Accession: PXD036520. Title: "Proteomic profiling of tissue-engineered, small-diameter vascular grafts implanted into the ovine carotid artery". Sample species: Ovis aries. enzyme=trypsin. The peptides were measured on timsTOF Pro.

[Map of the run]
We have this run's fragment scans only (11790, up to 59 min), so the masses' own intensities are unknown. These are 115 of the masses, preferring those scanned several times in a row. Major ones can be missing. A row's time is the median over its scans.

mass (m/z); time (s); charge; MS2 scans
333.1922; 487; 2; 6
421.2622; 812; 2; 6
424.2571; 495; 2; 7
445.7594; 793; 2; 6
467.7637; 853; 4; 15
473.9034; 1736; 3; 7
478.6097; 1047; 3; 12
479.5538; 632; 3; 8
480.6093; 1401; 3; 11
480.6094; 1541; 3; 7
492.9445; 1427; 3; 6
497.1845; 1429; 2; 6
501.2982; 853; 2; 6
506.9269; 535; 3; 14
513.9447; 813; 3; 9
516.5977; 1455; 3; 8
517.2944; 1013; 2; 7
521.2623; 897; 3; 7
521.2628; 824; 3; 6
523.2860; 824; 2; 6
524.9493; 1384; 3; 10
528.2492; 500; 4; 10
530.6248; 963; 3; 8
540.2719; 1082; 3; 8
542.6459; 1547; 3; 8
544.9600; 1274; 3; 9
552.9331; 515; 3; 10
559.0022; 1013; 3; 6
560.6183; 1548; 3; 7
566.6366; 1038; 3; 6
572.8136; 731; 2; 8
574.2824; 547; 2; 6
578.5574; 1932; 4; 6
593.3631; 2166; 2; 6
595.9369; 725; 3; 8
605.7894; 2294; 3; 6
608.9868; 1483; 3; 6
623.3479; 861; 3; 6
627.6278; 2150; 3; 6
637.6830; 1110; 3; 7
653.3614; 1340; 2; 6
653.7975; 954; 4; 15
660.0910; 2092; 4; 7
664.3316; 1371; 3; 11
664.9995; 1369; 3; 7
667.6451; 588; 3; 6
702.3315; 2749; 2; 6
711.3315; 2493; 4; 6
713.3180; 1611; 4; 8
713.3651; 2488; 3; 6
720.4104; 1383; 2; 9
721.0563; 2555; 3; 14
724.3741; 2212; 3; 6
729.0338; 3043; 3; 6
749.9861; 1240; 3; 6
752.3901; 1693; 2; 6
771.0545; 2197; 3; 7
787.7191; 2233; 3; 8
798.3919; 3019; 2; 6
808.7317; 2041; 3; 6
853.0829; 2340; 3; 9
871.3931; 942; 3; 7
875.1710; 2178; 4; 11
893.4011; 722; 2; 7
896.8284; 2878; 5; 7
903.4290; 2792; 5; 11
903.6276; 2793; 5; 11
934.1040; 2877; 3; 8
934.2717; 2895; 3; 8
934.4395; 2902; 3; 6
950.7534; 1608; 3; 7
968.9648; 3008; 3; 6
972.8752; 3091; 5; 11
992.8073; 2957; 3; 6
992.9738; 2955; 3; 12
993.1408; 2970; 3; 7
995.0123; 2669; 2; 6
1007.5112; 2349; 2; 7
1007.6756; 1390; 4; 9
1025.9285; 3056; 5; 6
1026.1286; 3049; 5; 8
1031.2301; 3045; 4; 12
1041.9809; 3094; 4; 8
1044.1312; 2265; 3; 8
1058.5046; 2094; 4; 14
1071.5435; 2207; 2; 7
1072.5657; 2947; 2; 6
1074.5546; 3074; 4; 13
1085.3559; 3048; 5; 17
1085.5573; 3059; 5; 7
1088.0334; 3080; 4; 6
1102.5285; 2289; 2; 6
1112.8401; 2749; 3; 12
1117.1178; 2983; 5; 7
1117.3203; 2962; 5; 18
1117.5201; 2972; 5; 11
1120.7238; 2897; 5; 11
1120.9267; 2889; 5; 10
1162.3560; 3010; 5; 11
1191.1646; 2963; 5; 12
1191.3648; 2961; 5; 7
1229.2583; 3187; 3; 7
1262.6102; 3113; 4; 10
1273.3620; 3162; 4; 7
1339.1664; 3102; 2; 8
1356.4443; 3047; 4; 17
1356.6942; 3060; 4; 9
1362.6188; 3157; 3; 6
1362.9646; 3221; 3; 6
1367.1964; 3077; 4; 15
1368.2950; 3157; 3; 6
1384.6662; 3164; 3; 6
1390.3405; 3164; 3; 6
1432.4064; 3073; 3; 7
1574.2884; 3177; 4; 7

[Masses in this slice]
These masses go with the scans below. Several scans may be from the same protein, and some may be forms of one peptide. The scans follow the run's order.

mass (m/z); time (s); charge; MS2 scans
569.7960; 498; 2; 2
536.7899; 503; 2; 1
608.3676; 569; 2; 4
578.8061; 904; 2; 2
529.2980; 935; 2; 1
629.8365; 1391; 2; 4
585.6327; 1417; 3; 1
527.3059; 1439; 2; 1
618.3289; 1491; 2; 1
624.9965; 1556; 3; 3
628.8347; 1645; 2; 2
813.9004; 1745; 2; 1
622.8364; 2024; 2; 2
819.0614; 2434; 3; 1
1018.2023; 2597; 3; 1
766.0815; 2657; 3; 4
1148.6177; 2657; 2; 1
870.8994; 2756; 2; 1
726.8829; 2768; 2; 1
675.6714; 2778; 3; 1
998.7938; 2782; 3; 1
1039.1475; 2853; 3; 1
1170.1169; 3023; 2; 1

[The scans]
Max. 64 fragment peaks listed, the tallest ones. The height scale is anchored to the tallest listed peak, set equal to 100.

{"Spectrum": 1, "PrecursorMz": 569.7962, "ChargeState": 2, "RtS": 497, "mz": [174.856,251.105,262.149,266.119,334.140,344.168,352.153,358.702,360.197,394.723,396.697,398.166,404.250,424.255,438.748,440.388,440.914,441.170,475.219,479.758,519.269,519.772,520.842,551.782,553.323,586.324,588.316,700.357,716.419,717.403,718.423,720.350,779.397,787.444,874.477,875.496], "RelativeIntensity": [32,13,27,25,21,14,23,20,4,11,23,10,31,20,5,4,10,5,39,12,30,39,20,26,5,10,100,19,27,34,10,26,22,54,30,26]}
Candidates, best first: {"TYSAKLDNAR": 0.99}
Protein: Prelamin-A/C (JEQ12_000979, A0A836APU3)
Identified fragments: y5 (588.316), y7 (787.444), y4 (475.219), y8 (874.477), y9++ (519.269), b3 (352.153), b7 (779.397), b3-H2O (334.140), y6++ (358.702), internal-YS (251.105), y3 (360.197)

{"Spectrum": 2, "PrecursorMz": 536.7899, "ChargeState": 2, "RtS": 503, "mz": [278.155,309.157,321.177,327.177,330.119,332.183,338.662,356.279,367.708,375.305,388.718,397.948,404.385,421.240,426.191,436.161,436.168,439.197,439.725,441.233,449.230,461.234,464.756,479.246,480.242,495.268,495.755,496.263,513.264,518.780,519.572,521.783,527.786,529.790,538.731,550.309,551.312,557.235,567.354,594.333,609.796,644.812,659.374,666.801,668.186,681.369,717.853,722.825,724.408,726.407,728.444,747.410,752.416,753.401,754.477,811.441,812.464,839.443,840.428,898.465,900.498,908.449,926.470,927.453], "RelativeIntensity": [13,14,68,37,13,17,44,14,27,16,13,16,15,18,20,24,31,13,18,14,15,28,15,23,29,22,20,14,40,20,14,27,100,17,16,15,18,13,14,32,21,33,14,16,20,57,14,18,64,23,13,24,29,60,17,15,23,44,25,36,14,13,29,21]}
Candidates, best first: {"(+42.01)-AGRPAVSASSK": 0.99}
Protein: Cytochrome b-c1 complex subunit 7 (JEQ12_019503, A0A836A7H9)
Identified fragments: parent-H2O++ (527.786), y3 (321.177), b7 (681.369), b9 (839.443), internal-PAVSAS (513.264), b3 (327.177), b6 (594.333), b10 (926.470), y5-H2O (461.234), y5 (479.246), b5 (495.268), b7-H2O++ (332.183), a9 (811.441)

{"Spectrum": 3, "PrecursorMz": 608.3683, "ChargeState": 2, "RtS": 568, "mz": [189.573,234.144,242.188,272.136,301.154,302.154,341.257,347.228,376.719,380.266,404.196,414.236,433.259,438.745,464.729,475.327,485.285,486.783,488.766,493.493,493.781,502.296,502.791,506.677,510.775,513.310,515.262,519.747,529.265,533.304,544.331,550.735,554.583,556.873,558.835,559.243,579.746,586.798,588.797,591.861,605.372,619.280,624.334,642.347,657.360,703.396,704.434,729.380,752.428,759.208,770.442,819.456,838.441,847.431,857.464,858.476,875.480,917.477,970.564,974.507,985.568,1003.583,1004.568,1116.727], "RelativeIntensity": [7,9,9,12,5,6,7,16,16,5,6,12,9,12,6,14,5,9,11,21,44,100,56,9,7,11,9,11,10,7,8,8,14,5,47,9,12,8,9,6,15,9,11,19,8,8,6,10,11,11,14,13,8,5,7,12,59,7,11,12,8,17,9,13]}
Candidates, best first: {"VLKGDVEKLSK": 0.98}
Protein: Actin related protein 2 (ACTR2, A0AC11AN35)
Identified fragments: y9++ (502.296), y8 (875.480), y10++ (558.835), y9-NH3++ (493.781), y9 (1003.583), y3 (347.228), y4 (475.327), internal-LKGD (414.236), b5 (513.310), y2 (234.144), y9-H2O (985.568), b3 (341.257), y8-H2O (857.464), b4-H2O (380.266), internal-KGD (301.154)

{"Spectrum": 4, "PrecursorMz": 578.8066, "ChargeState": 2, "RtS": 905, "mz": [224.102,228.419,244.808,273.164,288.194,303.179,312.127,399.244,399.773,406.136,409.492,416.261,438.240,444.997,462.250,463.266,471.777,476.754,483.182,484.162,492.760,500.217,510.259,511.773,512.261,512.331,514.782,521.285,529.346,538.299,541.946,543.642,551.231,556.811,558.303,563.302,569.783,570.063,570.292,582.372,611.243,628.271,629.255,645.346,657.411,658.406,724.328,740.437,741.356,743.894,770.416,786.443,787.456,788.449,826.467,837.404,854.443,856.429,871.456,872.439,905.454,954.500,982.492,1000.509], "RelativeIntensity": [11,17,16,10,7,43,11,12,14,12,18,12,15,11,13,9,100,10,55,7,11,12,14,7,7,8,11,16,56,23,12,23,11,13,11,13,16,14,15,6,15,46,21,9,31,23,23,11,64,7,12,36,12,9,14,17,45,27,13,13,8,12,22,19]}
Candidates, best first: {"(+42.01)-GDREQLLQR": 0.99}
Protein: Tyrosine 3-monooxygenase/tryptophan 5-monooxygenase activation protein eta (YWHAH, A0AC11CMZ3)
Identified fragments: y7++ (471.777), b6 (741.356), y4 (529.346), b4-NH3 (483.182), b5 (628.271), b7 (854.443), y2 (303.179), y6 (786.443), y5 (657.411), b6-NH3 (724.328), b8 (982.492), b7-NH3 (837.404), parent-NH3++ (570.292), b5-NH3 (611.243), y3 (416.261), a8 (954.500), b4 (500.217), y7-NH3++ (463.266)

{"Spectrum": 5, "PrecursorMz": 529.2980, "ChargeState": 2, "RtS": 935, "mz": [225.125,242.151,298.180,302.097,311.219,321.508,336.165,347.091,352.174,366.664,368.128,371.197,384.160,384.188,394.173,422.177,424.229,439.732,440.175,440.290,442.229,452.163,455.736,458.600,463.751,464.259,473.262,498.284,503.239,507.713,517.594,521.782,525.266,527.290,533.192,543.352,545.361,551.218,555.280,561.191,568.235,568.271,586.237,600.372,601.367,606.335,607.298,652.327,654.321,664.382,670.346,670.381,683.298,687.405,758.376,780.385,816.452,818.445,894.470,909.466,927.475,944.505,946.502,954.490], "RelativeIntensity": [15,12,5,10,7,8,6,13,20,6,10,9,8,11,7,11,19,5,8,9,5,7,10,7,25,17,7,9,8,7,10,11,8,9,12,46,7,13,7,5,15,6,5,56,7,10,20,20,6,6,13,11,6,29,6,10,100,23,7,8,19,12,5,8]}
Candidates, best first: {"LQESGPSLVK": 0.99}
Protein: Ig-like domain-containing protein (JEQ12_008129, A0A835ZYS5)
Identified fragments: y8 (816.452), y6 (600.372), y5 (543.352), y7 (687.405), y9-H2O++ (463.751), y9-NH3 (927.475), b2-NH3 (225.125), b2 (242.151), y9 (944.505), y7-NH3 (670.381), b3 (371.197), b9-NH3 (894.470), internal-PSL (298.180)

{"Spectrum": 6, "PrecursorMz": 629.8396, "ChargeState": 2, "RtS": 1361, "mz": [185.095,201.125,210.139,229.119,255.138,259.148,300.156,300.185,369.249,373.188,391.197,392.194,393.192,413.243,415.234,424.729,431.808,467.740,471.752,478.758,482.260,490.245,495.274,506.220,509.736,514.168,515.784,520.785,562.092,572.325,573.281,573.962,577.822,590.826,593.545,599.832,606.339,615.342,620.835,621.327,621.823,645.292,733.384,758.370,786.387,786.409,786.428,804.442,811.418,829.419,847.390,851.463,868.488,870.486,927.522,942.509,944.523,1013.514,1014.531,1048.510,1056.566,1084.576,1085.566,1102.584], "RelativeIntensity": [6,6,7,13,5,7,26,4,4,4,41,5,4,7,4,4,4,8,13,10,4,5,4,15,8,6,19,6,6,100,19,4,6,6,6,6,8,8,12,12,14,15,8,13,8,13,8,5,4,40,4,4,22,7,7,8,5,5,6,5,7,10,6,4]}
Candidates, best first: {"DLALAIRDSER": 0.99}
Protein: Capping actin protein, gelsolin like (CAPG, A0AC11ECV7)
Identified fragments: y10++ (572.325), y3 (391.197), y7-NH3 (829.419), b3 (300.156), b8 (868.488), y9++ (515.784), y4 (506.220), y5-NH3 (645.292), y6-NH3 (758.370), y8-NH3++ (471.752), b2 (229.119), parent-H2O++ (620.835), parent-NH3++ (621.327), b10 (1084.576), y8-NH3 (942.509), b4 (413.243), a10 (1056.566), a2 (201.125), b8-NH3 (851.463), y3-H2O (373.188), internal-LALA (369.249)

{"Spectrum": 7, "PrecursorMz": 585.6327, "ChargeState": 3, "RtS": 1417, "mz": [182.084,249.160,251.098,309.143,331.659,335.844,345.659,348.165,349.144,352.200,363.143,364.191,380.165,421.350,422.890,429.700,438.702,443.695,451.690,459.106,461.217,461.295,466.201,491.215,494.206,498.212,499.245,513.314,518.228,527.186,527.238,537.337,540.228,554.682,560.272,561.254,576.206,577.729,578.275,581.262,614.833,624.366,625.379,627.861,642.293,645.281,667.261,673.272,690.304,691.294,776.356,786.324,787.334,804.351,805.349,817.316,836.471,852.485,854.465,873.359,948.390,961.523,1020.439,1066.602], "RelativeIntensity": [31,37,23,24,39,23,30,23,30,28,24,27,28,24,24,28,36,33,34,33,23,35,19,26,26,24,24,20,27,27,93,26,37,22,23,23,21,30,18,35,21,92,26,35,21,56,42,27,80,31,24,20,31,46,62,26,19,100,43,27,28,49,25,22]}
Candidates, best first: {"AGHNFYNVDLSYVKK": 0.99}
Protein: Cathepsin B (CTSB, P83205)
Identified fragments: y7 (852.485), b5 (527.238), y5 (624.366), b6 (690.304), b7 (804.351), b8-NH3++ (443.695), b6++ (345.659), b4 (380.165), b6-NH3 (673.272), internal-LSY (364.191), y4 (537.337), b4-NH3 (363.143), a5 (499.245), y10++ (614.833), b7-H2O (786.324)

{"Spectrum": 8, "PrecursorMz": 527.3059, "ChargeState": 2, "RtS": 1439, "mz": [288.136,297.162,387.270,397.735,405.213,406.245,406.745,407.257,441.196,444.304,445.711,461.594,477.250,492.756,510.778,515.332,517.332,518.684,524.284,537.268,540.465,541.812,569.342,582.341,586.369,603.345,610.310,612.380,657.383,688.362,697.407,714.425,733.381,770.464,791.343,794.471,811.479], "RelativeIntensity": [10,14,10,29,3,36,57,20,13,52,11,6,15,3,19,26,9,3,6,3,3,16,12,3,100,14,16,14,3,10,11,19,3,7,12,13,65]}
Candidates, best first: {"ELPQAAGVLR": 0.99}
Protein: Amine oxidase (JEQ12_002713, A0A835ZWH6)
Identified fragments: y6 (586.369), y8 (811.479), y8++ (406.245), y8-NH3++ (397.735), y5 (515.332), y7 (714.425), b6 (610.310), y6-NH3 (569.342), y7-NH3 (697.407), y3 (387.270), internal-PQAAGV (524.284)

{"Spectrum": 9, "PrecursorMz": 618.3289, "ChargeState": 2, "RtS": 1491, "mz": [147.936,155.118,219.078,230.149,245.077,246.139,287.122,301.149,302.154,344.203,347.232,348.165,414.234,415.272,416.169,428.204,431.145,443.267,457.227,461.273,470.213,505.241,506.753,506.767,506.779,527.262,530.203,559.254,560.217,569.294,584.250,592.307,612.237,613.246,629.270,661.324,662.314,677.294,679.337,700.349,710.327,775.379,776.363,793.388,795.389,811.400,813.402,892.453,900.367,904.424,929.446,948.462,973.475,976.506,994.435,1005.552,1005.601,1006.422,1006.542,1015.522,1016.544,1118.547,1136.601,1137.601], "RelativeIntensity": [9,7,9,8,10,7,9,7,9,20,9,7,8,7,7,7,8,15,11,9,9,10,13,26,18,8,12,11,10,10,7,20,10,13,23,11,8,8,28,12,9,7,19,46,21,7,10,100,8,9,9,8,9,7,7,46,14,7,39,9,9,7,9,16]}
Candidates, best first: {"VMLVNSMNTVK": 0.99}
Protein: Vinculin (JEQ12_012988, A0A6P7DH72)
Identified fragments: y8 (892.453), y7 (793.388), y9 (1005.552), y6 (679.337), b3 (344.203), y5 (592.307), y7-NH3 (776.363), b4 (443.267), y6-H2O (661.324), internal-SM (219.078), y10 (1136.601), y4 (461.273), y3 (347.232), internal-LVNS (414.234), y6-NH3 (662.314), y10-H2O (1118.547), internal-VNS (301.149), a4 (415.272), b7 (775.379)

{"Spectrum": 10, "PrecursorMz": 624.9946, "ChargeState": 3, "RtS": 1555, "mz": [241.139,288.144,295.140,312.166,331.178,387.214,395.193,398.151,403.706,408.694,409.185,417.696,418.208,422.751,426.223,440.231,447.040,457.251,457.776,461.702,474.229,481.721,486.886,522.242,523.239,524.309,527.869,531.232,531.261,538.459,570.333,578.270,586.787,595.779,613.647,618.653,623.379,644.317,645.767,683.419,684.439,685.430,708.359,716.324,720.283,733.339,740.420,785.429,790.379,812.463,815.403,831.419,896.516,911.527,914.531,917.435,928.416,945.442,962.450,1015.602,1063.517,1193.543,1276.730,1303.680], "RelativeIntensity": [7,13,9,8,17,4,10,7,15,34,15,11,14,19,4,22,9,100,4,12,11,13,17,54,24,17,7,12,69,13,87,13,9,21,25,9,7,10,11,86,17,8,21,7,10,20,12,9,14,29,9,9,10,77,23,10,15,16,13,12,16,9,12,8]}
Candidates, best first: {"MRYAPNTQVEILPQGR": 0.99}
Protein: Capping actin protein, gelsolin like (CAPG, A0AC11ECV7)
Identified fragments: y4 (457.251), y5 (570.333), y6 (683.419), y8 (911.527), b9++ (531.261), b4 (522.242), b7-H2O++ (408.694), y7 (812.463), y4-NH3 (440.231), b10++ (595.779), b6 (733.339), b7-NH3++ (409.185), b2 (288.144), b8++ (481.721), b8 (962.450), b7++ (417.696), b10-H2O++ (586.787), b6-NH3 (716.324)

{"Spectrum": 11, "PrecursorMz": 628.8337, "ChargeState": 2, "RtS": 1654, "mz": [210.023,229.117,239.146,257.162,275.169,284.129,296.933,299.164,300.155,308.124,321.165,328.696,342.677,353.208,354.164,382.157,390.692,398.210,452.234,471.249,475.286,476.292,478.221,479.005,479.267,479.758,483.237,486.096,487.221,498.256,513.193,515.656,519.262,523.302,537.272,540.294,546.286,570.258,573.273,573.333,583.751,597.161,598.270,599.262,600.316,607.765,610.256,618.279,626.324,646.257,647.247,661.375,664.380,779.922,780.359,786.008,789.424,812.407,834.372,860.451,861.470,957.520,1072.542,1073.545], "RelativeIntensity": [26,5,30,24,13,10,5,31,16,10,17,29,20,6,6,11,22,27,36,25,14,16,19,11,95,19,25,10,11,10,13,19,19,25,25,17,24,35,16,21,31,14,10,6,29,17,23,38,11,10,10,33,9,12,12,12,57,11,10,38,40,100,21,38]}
Candidates, best first: {"ALDPAQWTVQK": 0.99}
Protein: Amine oxidase (JEQ12_002713, A0A835ZWH6)
Identified fragments: y8 (957.520), y8++ (479.267), y6 (789.424), y7 (860.451), y5 (661.375), internal-PAQW (483.237), y2-H2O (257.162), y9 (1072.542), b3 (300.155), y4 (475.286), y2 (275.169)

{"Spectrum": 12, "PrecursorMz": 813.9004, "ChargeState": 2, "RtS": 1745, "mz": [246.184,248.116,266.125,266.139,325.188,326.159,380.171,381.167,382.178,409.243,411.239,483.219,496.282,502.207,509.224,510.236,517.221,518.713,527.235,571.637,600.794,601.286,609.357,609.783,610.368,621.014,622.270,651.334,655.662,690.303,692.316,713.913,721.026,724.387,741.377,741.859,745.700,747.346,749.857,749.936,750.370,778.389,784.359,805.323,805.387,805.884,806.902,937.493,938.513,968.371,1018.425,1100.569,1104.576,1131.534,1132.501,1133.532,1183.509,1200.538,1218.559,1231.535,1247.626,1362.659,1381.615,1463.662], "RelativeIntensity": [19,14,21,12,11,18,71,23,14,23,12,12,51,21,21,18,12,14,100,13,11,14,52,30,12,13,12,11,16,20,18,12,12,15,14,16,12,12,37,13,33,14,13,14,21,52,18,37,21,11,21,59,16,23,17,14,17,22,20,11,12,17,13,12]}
Relative to scan 7, the neutral mass is about 128.09 Da lighter. Shared peaks include scan 7's b4, b5 and b6. Moved by the same mass: scan 7's y4 to 409.243 (y3 here), y5 to 496.282 (y4 here), y7 to 724.387 (y6 here).
Candidates, best first: {"AGHNFYNVDLSYVK": 0.99}
Protein: Cathepsin B (CTSB, P83205)
Identified fragments: b5 (527.235), b4 (380.171), y9 (1100.569), y5 (609.357), y4 (496.282), y12++ (749.857), y8 (937.493), b11++ (609.783), y3 (409.243), b10 (1131.534), b11-H2O (1200.538), b3 (266.125), b5-H2O (509.224), b9 (1018.425), parent-NH3++ (805.387), b6 (690.303), b11 (1218.559), y2 (246.184), y6 (724.387), b3-H2O (248.116), y13++ (778.389), b12 (1381.615), b13-NH3 (1463.662), y10 (1247.626)

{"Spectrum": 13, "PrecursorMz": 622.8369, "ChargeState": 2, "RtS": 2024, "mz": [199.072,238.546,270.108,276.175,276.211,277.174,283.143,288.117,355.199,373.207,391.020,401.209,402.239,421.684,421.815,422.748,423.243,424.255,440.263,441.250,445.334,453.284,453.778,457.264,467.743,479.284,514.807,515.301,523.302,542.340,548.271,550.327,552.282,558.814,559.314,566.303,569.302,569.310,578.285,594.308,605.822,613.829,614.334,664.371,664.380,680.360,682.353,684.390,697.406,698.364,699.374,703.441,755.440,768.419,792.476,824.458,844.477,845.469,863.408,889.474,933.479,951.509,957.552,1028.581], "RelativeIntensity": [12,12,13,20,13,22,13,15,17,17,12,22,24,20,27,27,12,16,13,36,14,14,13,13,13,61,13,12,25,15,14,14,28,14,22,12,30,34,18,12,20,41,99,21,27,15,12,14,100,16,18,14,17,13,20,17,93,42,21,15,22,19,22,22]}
Candidates, best first: {"ESAIFKQFFK": 0.99}
Protein: Capping actin protein, gelsolin like (CAPG, A0AC11ECV7)
Identified fragments: y5 (697.406), parent-NH3++ (614.334), y6 (844.477), y7++ (479.284), parent-H2O++ (613.829), y3 (441.250), y4 (569.310), y4-NH3 (552.282), b4 (401.209), y7 (957.552), b8-H2O (933.479), y8 (1028.581), b8 (951.509), a4 (373.207), b3 (288.117), b5 (548.271), y8++ (514.807), b3-H2O (270.108), b8-NH3++ (467.743), y3-H2O (423.243), b2-H2O (199.072)

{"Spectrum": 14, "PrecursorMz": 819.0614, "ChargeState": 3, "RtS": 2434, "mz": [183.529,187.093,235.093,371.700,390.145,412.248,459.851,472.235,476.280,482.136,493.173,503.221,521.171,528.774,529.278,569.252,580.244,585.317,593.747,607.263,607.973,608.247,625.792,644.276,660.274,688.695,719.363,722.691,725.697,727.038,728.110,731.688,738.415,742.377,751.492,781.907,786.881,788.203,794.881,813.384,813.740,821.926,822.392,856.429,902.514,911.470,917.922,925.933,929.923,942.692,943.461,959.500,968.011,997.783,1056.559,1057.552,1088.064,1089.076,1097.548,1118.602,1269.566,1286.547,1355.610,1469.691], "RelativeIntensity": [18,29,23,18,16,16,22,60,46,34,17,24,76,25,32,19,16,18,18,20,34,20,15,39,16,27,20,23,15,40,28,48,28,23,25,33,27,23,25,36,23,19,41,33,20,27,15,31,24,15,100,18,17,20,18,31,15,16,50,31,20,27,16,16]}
Candidates, best first: {"MMEEIMKYETLISNHESTIR": 0.99}
Protein: Fibrinogen gamma chain (FGG, A0AC11BYL8)
Identified fragments: y8 (943.461), b4 (521.171), y8++ (472.235), y4 (476.280), parent-NH3+++ (813.384), y13++ (781.907), y7 (856.429), y9++ 13C (529.278), b15++ (925.933), y15++ (911.470), b10 (1286.547), y9++ (528.774), internal-MEEI (503.221), a2 (235.093), y6 (742.377), y16-NH3++ (959.500), y9 (1056.559), y6++ (371.700), y10++ (585.317), y16++ (968.011)

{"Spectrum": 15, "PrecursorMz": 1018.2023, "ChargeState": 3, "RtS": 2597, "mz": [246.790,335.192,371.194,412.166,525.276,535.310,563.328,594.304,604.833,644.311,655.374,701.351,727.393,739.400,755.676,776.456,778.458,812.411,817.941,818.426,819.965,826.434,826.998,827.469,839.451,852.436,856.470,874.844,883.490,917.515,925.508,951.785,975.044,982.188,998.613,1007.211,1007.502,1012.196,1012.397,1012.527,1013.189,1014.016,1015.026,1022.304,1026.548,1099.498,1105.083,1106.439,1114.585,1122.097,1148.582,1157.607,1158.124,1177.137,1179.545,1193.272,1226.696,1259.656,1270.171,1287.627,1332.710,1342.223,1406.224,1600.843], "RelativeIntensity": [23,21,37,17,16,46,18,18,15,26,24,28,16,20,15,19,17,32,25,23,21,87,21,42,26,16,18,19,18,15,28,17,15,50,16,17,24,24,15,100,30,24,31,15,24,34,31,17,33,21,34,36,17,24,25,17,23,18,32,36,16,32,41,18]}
Candidates, best first: {"LQESGPSLVKPSQTLSLTC(+57.02)TVSGFSLTSK": 0.90}
Protein: a variant or close relative of Ig-like domain-containing protein (JEQ12_008129, A0A835ZYS5)
Identified fragments: parent-NH3+++ (1012.527), y8 (826.434), y5 (535.310), y27++ (1406.224), b3 (371.194), y12 (1287.627), b22++ (1157.607), b22-H2O++ (1148.582), b8 (812.411), b21-H2O++ (1105.083), y9 (925.508), y12++ (644.311), b16-H2O++ (817.941), y19++ (1007.502), parent-H2O+++ (1012.196), b19++ (1014.016), y10 (1026.548), b16-NH3++ (818.426), y3 (335.192), y7 (739.400), y15 (1600.843), b17++ (883.490), b24++ (1259.656), y26-H2O++ (1332.710)

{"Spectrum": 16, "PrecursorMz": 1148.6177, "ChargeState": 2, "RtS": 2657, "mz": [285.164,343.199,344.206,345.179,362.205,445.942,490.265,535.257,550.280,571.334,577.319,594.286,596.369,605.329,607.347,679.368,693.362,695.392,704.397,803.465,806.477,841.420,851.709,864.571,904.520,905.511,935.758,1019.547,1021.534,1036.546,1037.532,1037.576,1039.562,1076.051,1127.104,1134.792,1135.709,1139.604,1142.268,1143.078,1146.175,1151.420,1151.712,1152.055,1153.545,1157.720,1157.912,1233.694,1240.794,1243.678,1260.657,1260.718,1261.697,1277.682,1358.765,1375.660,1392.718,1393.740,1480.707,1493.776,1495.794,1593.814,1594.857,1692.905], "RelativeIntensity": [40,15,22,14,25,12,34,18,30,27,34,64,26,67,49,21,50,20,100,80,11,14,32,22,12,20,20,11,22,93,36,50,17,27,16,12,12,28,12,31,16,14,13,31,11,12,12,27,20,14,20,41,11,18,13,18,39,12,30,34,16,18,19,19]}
Candidates, best first: {"VKDVYVVTDQIPVFVTMSQK": 0.99}
Protein: Mitochondrial assembly of ribosomal large subunit protein 1 (JEQ12_015409, A0A836D3J3)
Identified fragments: b6 (704.397), y9 (1036.546), b7 (803.465), b5 (605.329), y5 (594.286), y6 (693.362), y12 (1392.718), y13 (1493.776), parent-H2O++ (1139.604), y3 (362.205), b12++ (679.368), y11-NH3 (1260.657), y11 (1277.682), b3 (343.199), b11-NH3 (1243.678), y3-NH3 (345.179), b8 (904.520), b9 (1019.547)

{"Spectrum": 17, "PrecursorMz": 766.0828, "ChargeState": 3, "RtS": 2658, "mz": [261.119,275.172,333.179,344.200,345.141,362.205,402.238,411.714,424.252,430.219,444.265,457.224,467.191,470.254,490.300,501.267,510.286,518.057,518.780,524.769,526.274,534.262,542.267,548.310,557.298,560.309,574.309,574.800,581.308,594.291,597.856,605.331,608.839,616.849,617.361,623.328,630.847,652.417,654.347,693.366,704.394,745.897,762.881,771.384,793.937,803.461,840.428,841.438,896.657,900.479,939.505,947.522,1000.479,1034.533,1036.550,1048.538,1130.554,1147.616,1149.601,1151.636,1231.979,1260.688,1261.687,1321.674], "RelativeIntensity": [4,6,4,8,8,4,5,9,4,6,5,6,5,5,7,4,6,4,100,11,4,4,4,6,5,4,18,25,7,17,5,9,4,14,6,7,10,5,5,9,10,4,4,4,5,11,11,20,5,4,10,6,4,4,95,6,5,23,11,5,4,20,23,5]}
Same neutral mass as scan 16, in a different charge state and at about the same time. Recurring here: scan 16's b5, b6, b7, y3, y5, y6 and y9.
Candidates, best first: {"VKDVYVVTDQIPVFVTMSQK": 0.99}
Protein: Mitochondrial assembly of ribosomal large subunit protein 1 (JEQ12_015409, A0A836D3J3)
Identified fragments: y9++ (518.780), y9 (1036.550), b11 13C (1261.687), b10 (1147.616), b11 (1260.688), b10++ (574.309), y5 (594.291), y7 (840.428), b7 (803.461), b6 (704.394), y8 (939.505), b11++ (630.847), y7-H2O++ (411.714), b5 (605.331), y6 (693.366), internal-TDQ (345.141), internal-PVF (344.200), y2 (275.172), b7++ (402.238), b14-NH3++ (793.937), y8++ (470.254), y3 (362.205), b4-H2O (424.252), b9-H2O++ (501.267)

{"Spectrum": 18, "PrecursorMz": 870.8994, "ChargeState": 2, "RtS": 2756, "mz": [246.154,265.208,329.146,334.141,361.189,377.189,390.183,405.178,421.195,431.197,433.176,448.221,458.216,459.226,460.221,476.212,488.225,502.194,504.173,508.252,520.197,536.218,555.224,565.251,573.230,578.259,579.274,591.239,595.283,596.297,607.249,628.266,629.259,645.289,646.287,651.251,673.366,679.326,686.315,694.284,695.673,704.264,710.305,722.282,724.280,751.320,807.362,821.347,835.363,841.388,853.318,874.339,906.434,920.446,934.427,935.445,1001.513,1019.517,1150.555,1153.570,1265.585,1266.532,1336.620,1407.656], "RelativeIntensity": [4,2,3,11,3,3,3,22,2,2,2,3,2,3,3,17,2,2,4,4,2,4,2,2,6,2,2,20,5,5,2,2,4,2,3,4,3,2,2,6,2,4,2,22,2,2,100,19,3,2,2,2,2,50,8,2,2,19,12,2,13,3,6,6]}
Candidates, best first: {"DAFAADMVLPDSFDAR": 0.99}
Protein: Cathepsin B (CTSB, P83205)
Identified fragments: y7 (807.362), y8 (920.446), b7 (722.282), b4 (405.178), b6 (591.239), b8 (821.347), y9 (1019.517), b5 (476.212), y11 (1265.585), y10 (1150.555), b3 (334.141), b9 (934.427), b6-H2O (573.230), y12 (1336.620), y13 (1407.656), a7 (694.284), y5 (595.283), y4 (508.252), y2 (246.154), b7-H2O (704.264), internal-DMVL (459.226), y3 (361.189), a5 (448.221), y9-H2O (1001.513), y6 (710.305), a9 (906.434), y5-NH3 (578.259)

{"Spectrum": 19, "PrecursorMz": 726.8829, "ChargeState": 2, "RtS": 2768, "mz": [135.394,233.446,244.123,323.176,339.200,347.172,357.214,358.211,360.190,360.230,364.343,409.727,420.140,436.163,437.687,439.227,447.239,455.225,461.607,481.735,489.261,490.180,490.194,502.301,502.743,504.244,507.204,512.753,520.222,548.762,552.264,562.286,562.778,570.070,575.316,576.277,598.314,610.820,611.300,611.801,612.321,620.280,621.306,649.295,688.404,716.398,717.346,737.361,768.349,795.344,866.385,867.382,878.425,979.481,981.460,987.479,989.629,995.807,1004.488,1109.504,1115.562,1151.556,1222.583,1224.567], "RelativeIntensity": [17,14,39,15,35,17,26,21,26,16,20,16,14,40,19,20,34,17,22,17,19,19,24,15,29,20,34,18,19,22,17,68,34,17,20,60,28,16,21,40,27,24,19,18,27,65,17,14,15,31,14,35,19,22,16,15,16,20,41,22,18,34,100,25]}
Candidates, best first: {"DKLPYVC(+57.02)QFAIV": 0.90}
Protein: C-type lectin domain-containing protein (JEQ12_008548, A0A835ZRB5)
Identified fragments: b10 (1222.583), b6 (716.398), b9++ (576.277), b8 (1004.488), internal-C(+57.02)QF (436.163), b10++ (611.801), b3-H2O (339.200), internal-C(+57.02)QFA (507.204), b9 (1151.556), b8++ (502.743), a6 (688.404), internal-PYV (360.190), b3 (357.214), internal-PYVC(+57.02) (520.222), internal-QFA (347.172), internal-KLPY (502.301), y6 (737.361)

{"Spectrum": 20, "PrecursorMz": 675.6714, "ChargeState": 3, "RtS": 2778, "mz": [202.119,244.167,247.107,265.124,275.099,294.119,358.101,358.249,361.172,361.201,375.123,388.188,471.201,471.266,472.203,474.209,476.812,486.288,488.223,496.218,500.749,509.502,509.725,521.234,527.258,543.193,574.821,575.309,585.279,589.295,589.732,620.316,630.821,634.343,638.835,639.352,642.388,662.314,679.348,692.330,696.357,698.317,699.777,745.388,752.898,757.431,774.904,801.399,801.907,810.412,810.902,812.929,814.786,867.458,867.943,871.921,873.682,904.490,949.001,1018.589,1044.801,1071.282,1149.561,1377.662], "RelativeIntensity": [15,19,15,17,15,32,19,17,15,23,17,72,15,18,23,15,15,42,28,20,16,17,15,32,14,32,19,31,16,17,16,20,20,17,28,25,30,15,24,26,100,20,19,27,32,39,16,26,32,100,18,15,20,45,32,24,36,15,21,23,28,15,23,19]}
Candidates, best first: {"EYLDIDQMIFDRELPK": 0.99}
Protein: a variant or close relative of Amine oxidase (JEQ12_002713, A0A835ZWH6)
Identified fragments: y11++ (696.357), y13++ (810.412), b3-H2O (388.188), y4 (486.288), y6 (757.431), b4 (521.234), y12++ (752.898), y13-NH3++ (801.907), y5 (642.388), y10++ (638.835), internal-IDQM (488.223), y13-H2O++ (801.399), internal-DIDQ (472.203), y2 (244.167), y9++ (574.821), b2-H2O (275.099), y7 (904.490)

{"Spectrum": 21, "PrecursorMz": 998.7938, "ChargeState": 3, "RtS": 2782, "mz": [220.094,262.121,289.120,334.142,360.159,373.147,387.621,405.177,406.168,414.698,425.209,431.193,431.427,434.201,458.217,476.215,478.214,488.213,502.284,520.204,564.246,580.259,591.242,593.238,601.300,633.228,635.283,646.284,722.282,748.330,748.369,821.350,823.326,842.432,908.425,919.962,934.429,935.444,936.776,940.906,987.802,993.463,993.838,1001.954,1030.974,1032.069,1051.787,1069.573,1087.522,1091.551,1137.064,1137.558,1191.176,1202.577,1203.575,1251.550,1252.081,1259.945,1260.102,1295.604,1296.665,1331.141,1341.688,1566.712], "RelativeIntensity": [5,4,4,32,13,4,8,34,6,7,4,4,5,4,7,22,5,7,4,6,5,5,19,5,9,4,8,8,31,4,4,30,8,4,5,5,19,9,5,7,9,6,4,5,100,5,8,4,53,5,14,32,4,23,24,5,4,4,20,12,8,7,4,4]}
Compared with scan 18, this peptide measures about 1253.58 Da heavier. Shared peaks include scan 18's b3, b4, b5, b6, b7, b8 and b9.
Candidates, best first: {"DAFAADMVLPDSFDAREQWPNC(+57.02)PTIK": 0.90}
Protein: Cathepsin B (CTSB, P83205)
Identified fragments: y17++ (1030.974), y18++ (1087.522), b4 (405.177), y19++ 13C (1137.558), b3 (334.142), b7 (722.282), b8 (821.350), y20++ (1202.577), b5 (476.215), y21++ (1260.102), b9 (934.429), b6 (591.242), y19++ (1137.064), y22++ (1295.604), y5-NH3 (601.300), y23++ (1331.141), y24+++ (936.776)

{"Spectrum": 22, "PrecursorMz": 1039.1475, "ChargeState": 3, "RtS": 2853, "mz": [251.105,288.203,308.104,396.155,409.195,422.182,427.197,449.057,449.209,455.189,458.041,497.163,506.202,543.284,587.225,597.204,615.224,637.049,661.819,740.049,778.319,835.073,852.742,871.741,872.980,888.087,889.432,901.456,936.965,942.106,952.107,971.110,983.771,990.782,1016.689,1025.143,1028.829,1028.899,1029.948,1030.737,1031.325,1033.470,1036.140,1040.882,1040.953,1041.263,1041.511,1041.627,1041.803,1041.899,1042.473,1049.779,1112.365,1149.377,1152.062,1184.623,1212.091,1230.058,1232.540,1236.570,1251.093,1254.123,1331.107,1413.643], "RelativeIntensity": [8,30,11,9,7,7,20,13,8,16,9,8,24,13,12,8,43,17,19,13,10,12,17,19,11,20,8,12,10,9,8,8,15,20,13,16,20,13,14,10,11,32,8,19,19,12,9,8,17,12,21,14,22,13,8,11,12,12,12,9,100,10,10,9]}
Candidates, best first: {"FGSYC(+57.02)PTTC(+57.02)GIADFLSNYQTSVDKDLR": 0.60}
Protein: Fibrinogen gamma chain (FGG, A0AC11BYL8), if the peptide is right
Identified fragments: y22++ (1251.093), b5 (615.224), parent-NH3+++ (1033.470), y2 (288.203), a4 (427.197), b4 (455.189), a5 (587.225), y23++ (1331.107), y25+++ (971.110), y20++ (1152.062), b5-H2O (597.204)

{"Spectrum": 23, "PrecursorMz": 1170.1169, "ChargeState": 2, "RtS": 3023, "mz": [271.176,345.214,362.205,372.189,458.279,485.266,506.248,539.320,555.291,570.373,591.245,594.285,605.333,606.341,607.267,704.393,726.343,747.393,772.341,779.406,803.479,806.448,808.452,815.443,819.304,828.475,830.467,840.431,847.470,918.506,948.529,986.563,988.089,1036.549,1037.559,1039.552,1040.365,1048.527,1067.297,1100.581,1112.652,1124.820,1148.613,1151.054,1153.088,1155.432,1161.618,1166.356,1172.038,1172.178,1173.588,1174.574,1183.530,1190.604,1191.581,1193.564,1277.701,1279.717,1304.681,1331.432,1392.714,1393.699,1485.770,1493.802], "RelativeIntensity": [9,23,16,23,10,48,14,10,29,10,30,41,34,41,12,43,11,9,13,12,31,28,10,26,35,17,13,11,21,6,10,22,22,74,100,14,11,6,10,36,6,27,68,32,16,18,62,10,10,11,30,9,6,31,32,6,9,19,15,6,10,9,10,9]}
Candidates, best first: {"VK(+43.01)DVYVVTDQIPVFVTMSQK": 0.45, "(+43.01)-VKDVYVVTDQIPVFVTMSQK": 0.30}
Too few site-determining ions to place the modification firmly.
Protein: Mitochondrial assembly of ribosomal large subunit protein 1 (JEQ12_015409, A0A836D3J3), if the peptide is right
Identified fragments (first sequence): y9 (1036.549), parent-NH3++ (1161.618), b4 (485.266), y5 (594.285), b10 (1190.604), b10-NH3 (1173.588), b14-NH3++ (815.443), b7-H2O (828.475), y3 (362.205), y7 (840.431), y12 (1392.714), b2 (271.176), y11 (1277.701), b6 (747.393)

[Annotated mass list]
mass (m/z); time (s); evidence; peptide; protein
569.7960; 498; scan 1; TYSAKLDNAR; Prelamin-A/C (A0A836APU3)
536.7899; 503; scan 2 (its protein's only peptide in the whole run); (+42.01)-AGRPAVSASSK; Cytochrome b-c1 complex subunit 7 (A0A836A7H9) (rests on one peptide)
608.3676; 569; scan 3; VLKGDVEKLSK; ACTR2
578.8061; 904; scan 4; (+42.01)-GDREQLLQR; YWHAH
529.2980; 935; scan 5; LQESGPSLVK; Ig-like domain-containing protein (A0A835ZYS5)
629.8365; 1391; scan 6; DLALAIRDSER; CAPG
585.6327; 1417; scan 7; AGHNFYNVDLSYVKK; CTSB
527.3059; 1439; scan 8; ELPQAAGVLR; Amine oxidase (A0A835ZWH6)
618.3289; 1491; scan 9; VMLVNSMNTVK; Vinculin (A0A6P7DH72)
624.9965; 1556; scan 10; MRYAPNTQVEILPQGR; CAPG
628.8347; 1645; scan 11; ALDPAQWTVQK; Amine oxidase (A0A835ZWH6)
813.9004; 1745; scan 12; AGHNFYNVDLSYVK; CTSB
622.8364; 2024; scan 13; ESAIFKQFFK; CAPG
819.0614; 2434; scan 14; MMEEIMKYETLISNHESTIR; FGG
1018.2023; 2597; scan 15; LQESGPSLVKPSQTLSLTC(+57.02)TVSGFSLTSK; a variant or close relative of Ig-like domain-containing protein (A0A835ZYS5)
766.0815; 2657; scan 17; VKDVYVVTDQIPVFVTMSQK; Mitochondrial assembly of ribosomal large subunit protein 1 (A0A836D3J3)
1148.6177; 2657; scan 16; VKDVYVVTDQIPVFVTMSQK; Mitochondrial assembly of ribosomal large subunit protein 1 (A0A836D3J3)
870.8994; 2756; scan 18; DAFAADMVLPDSFDAR; CTSB
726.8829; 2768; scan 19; DKLPYVC(+57.02)QFAIV; C-type lectin domain-containing protein (A0A835ZRB5)
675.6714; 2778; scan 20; EYLDIDQMIFDRELPK; a variant or close relative of Amine oxidase (A0A835ZWH6)
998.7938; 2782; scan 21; DAFAADMVLPDSFDAREQWPNC(+57.02)PTIK; CTSB
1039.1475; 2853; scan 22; FGSYC(+57.02)PTTC(+57.02)GIADFLSNYQTSVDKDLR (uncertain); FGG, if the peptide is right
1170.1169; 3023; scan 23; VK(+43.01)DVYVVTDQIPVFVTMSQK (only a guess); Mitochondrial assembly of ribosomal large subunit protein 1 (A0A836D3J3), if the peptide is right

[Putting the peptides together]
- Scans 5 and 15: 2 peptides of Ig-like domain-containing protein (JEQ12_008129, A0A835ZYS5) or of its close relatives.
- Scans 6, 10 and 13: 3 peptides of Capping actin protein, gelsolin like (CAPG, A0AC11ECV7). These scans cover residues 238-248 and 366-391 of its 394 residues.
- Scans 7, 12, 18 and 21: 4 peptides of Cathepsin B (CTSB, P83205). These scans cover residues 43-57 and 72-97 of its 335 residues.
- Scans 8, 11 and 20: 3 peptides of Amine oxidase (JEQ12_002713, A0A835ZWH6) or of its close relatives.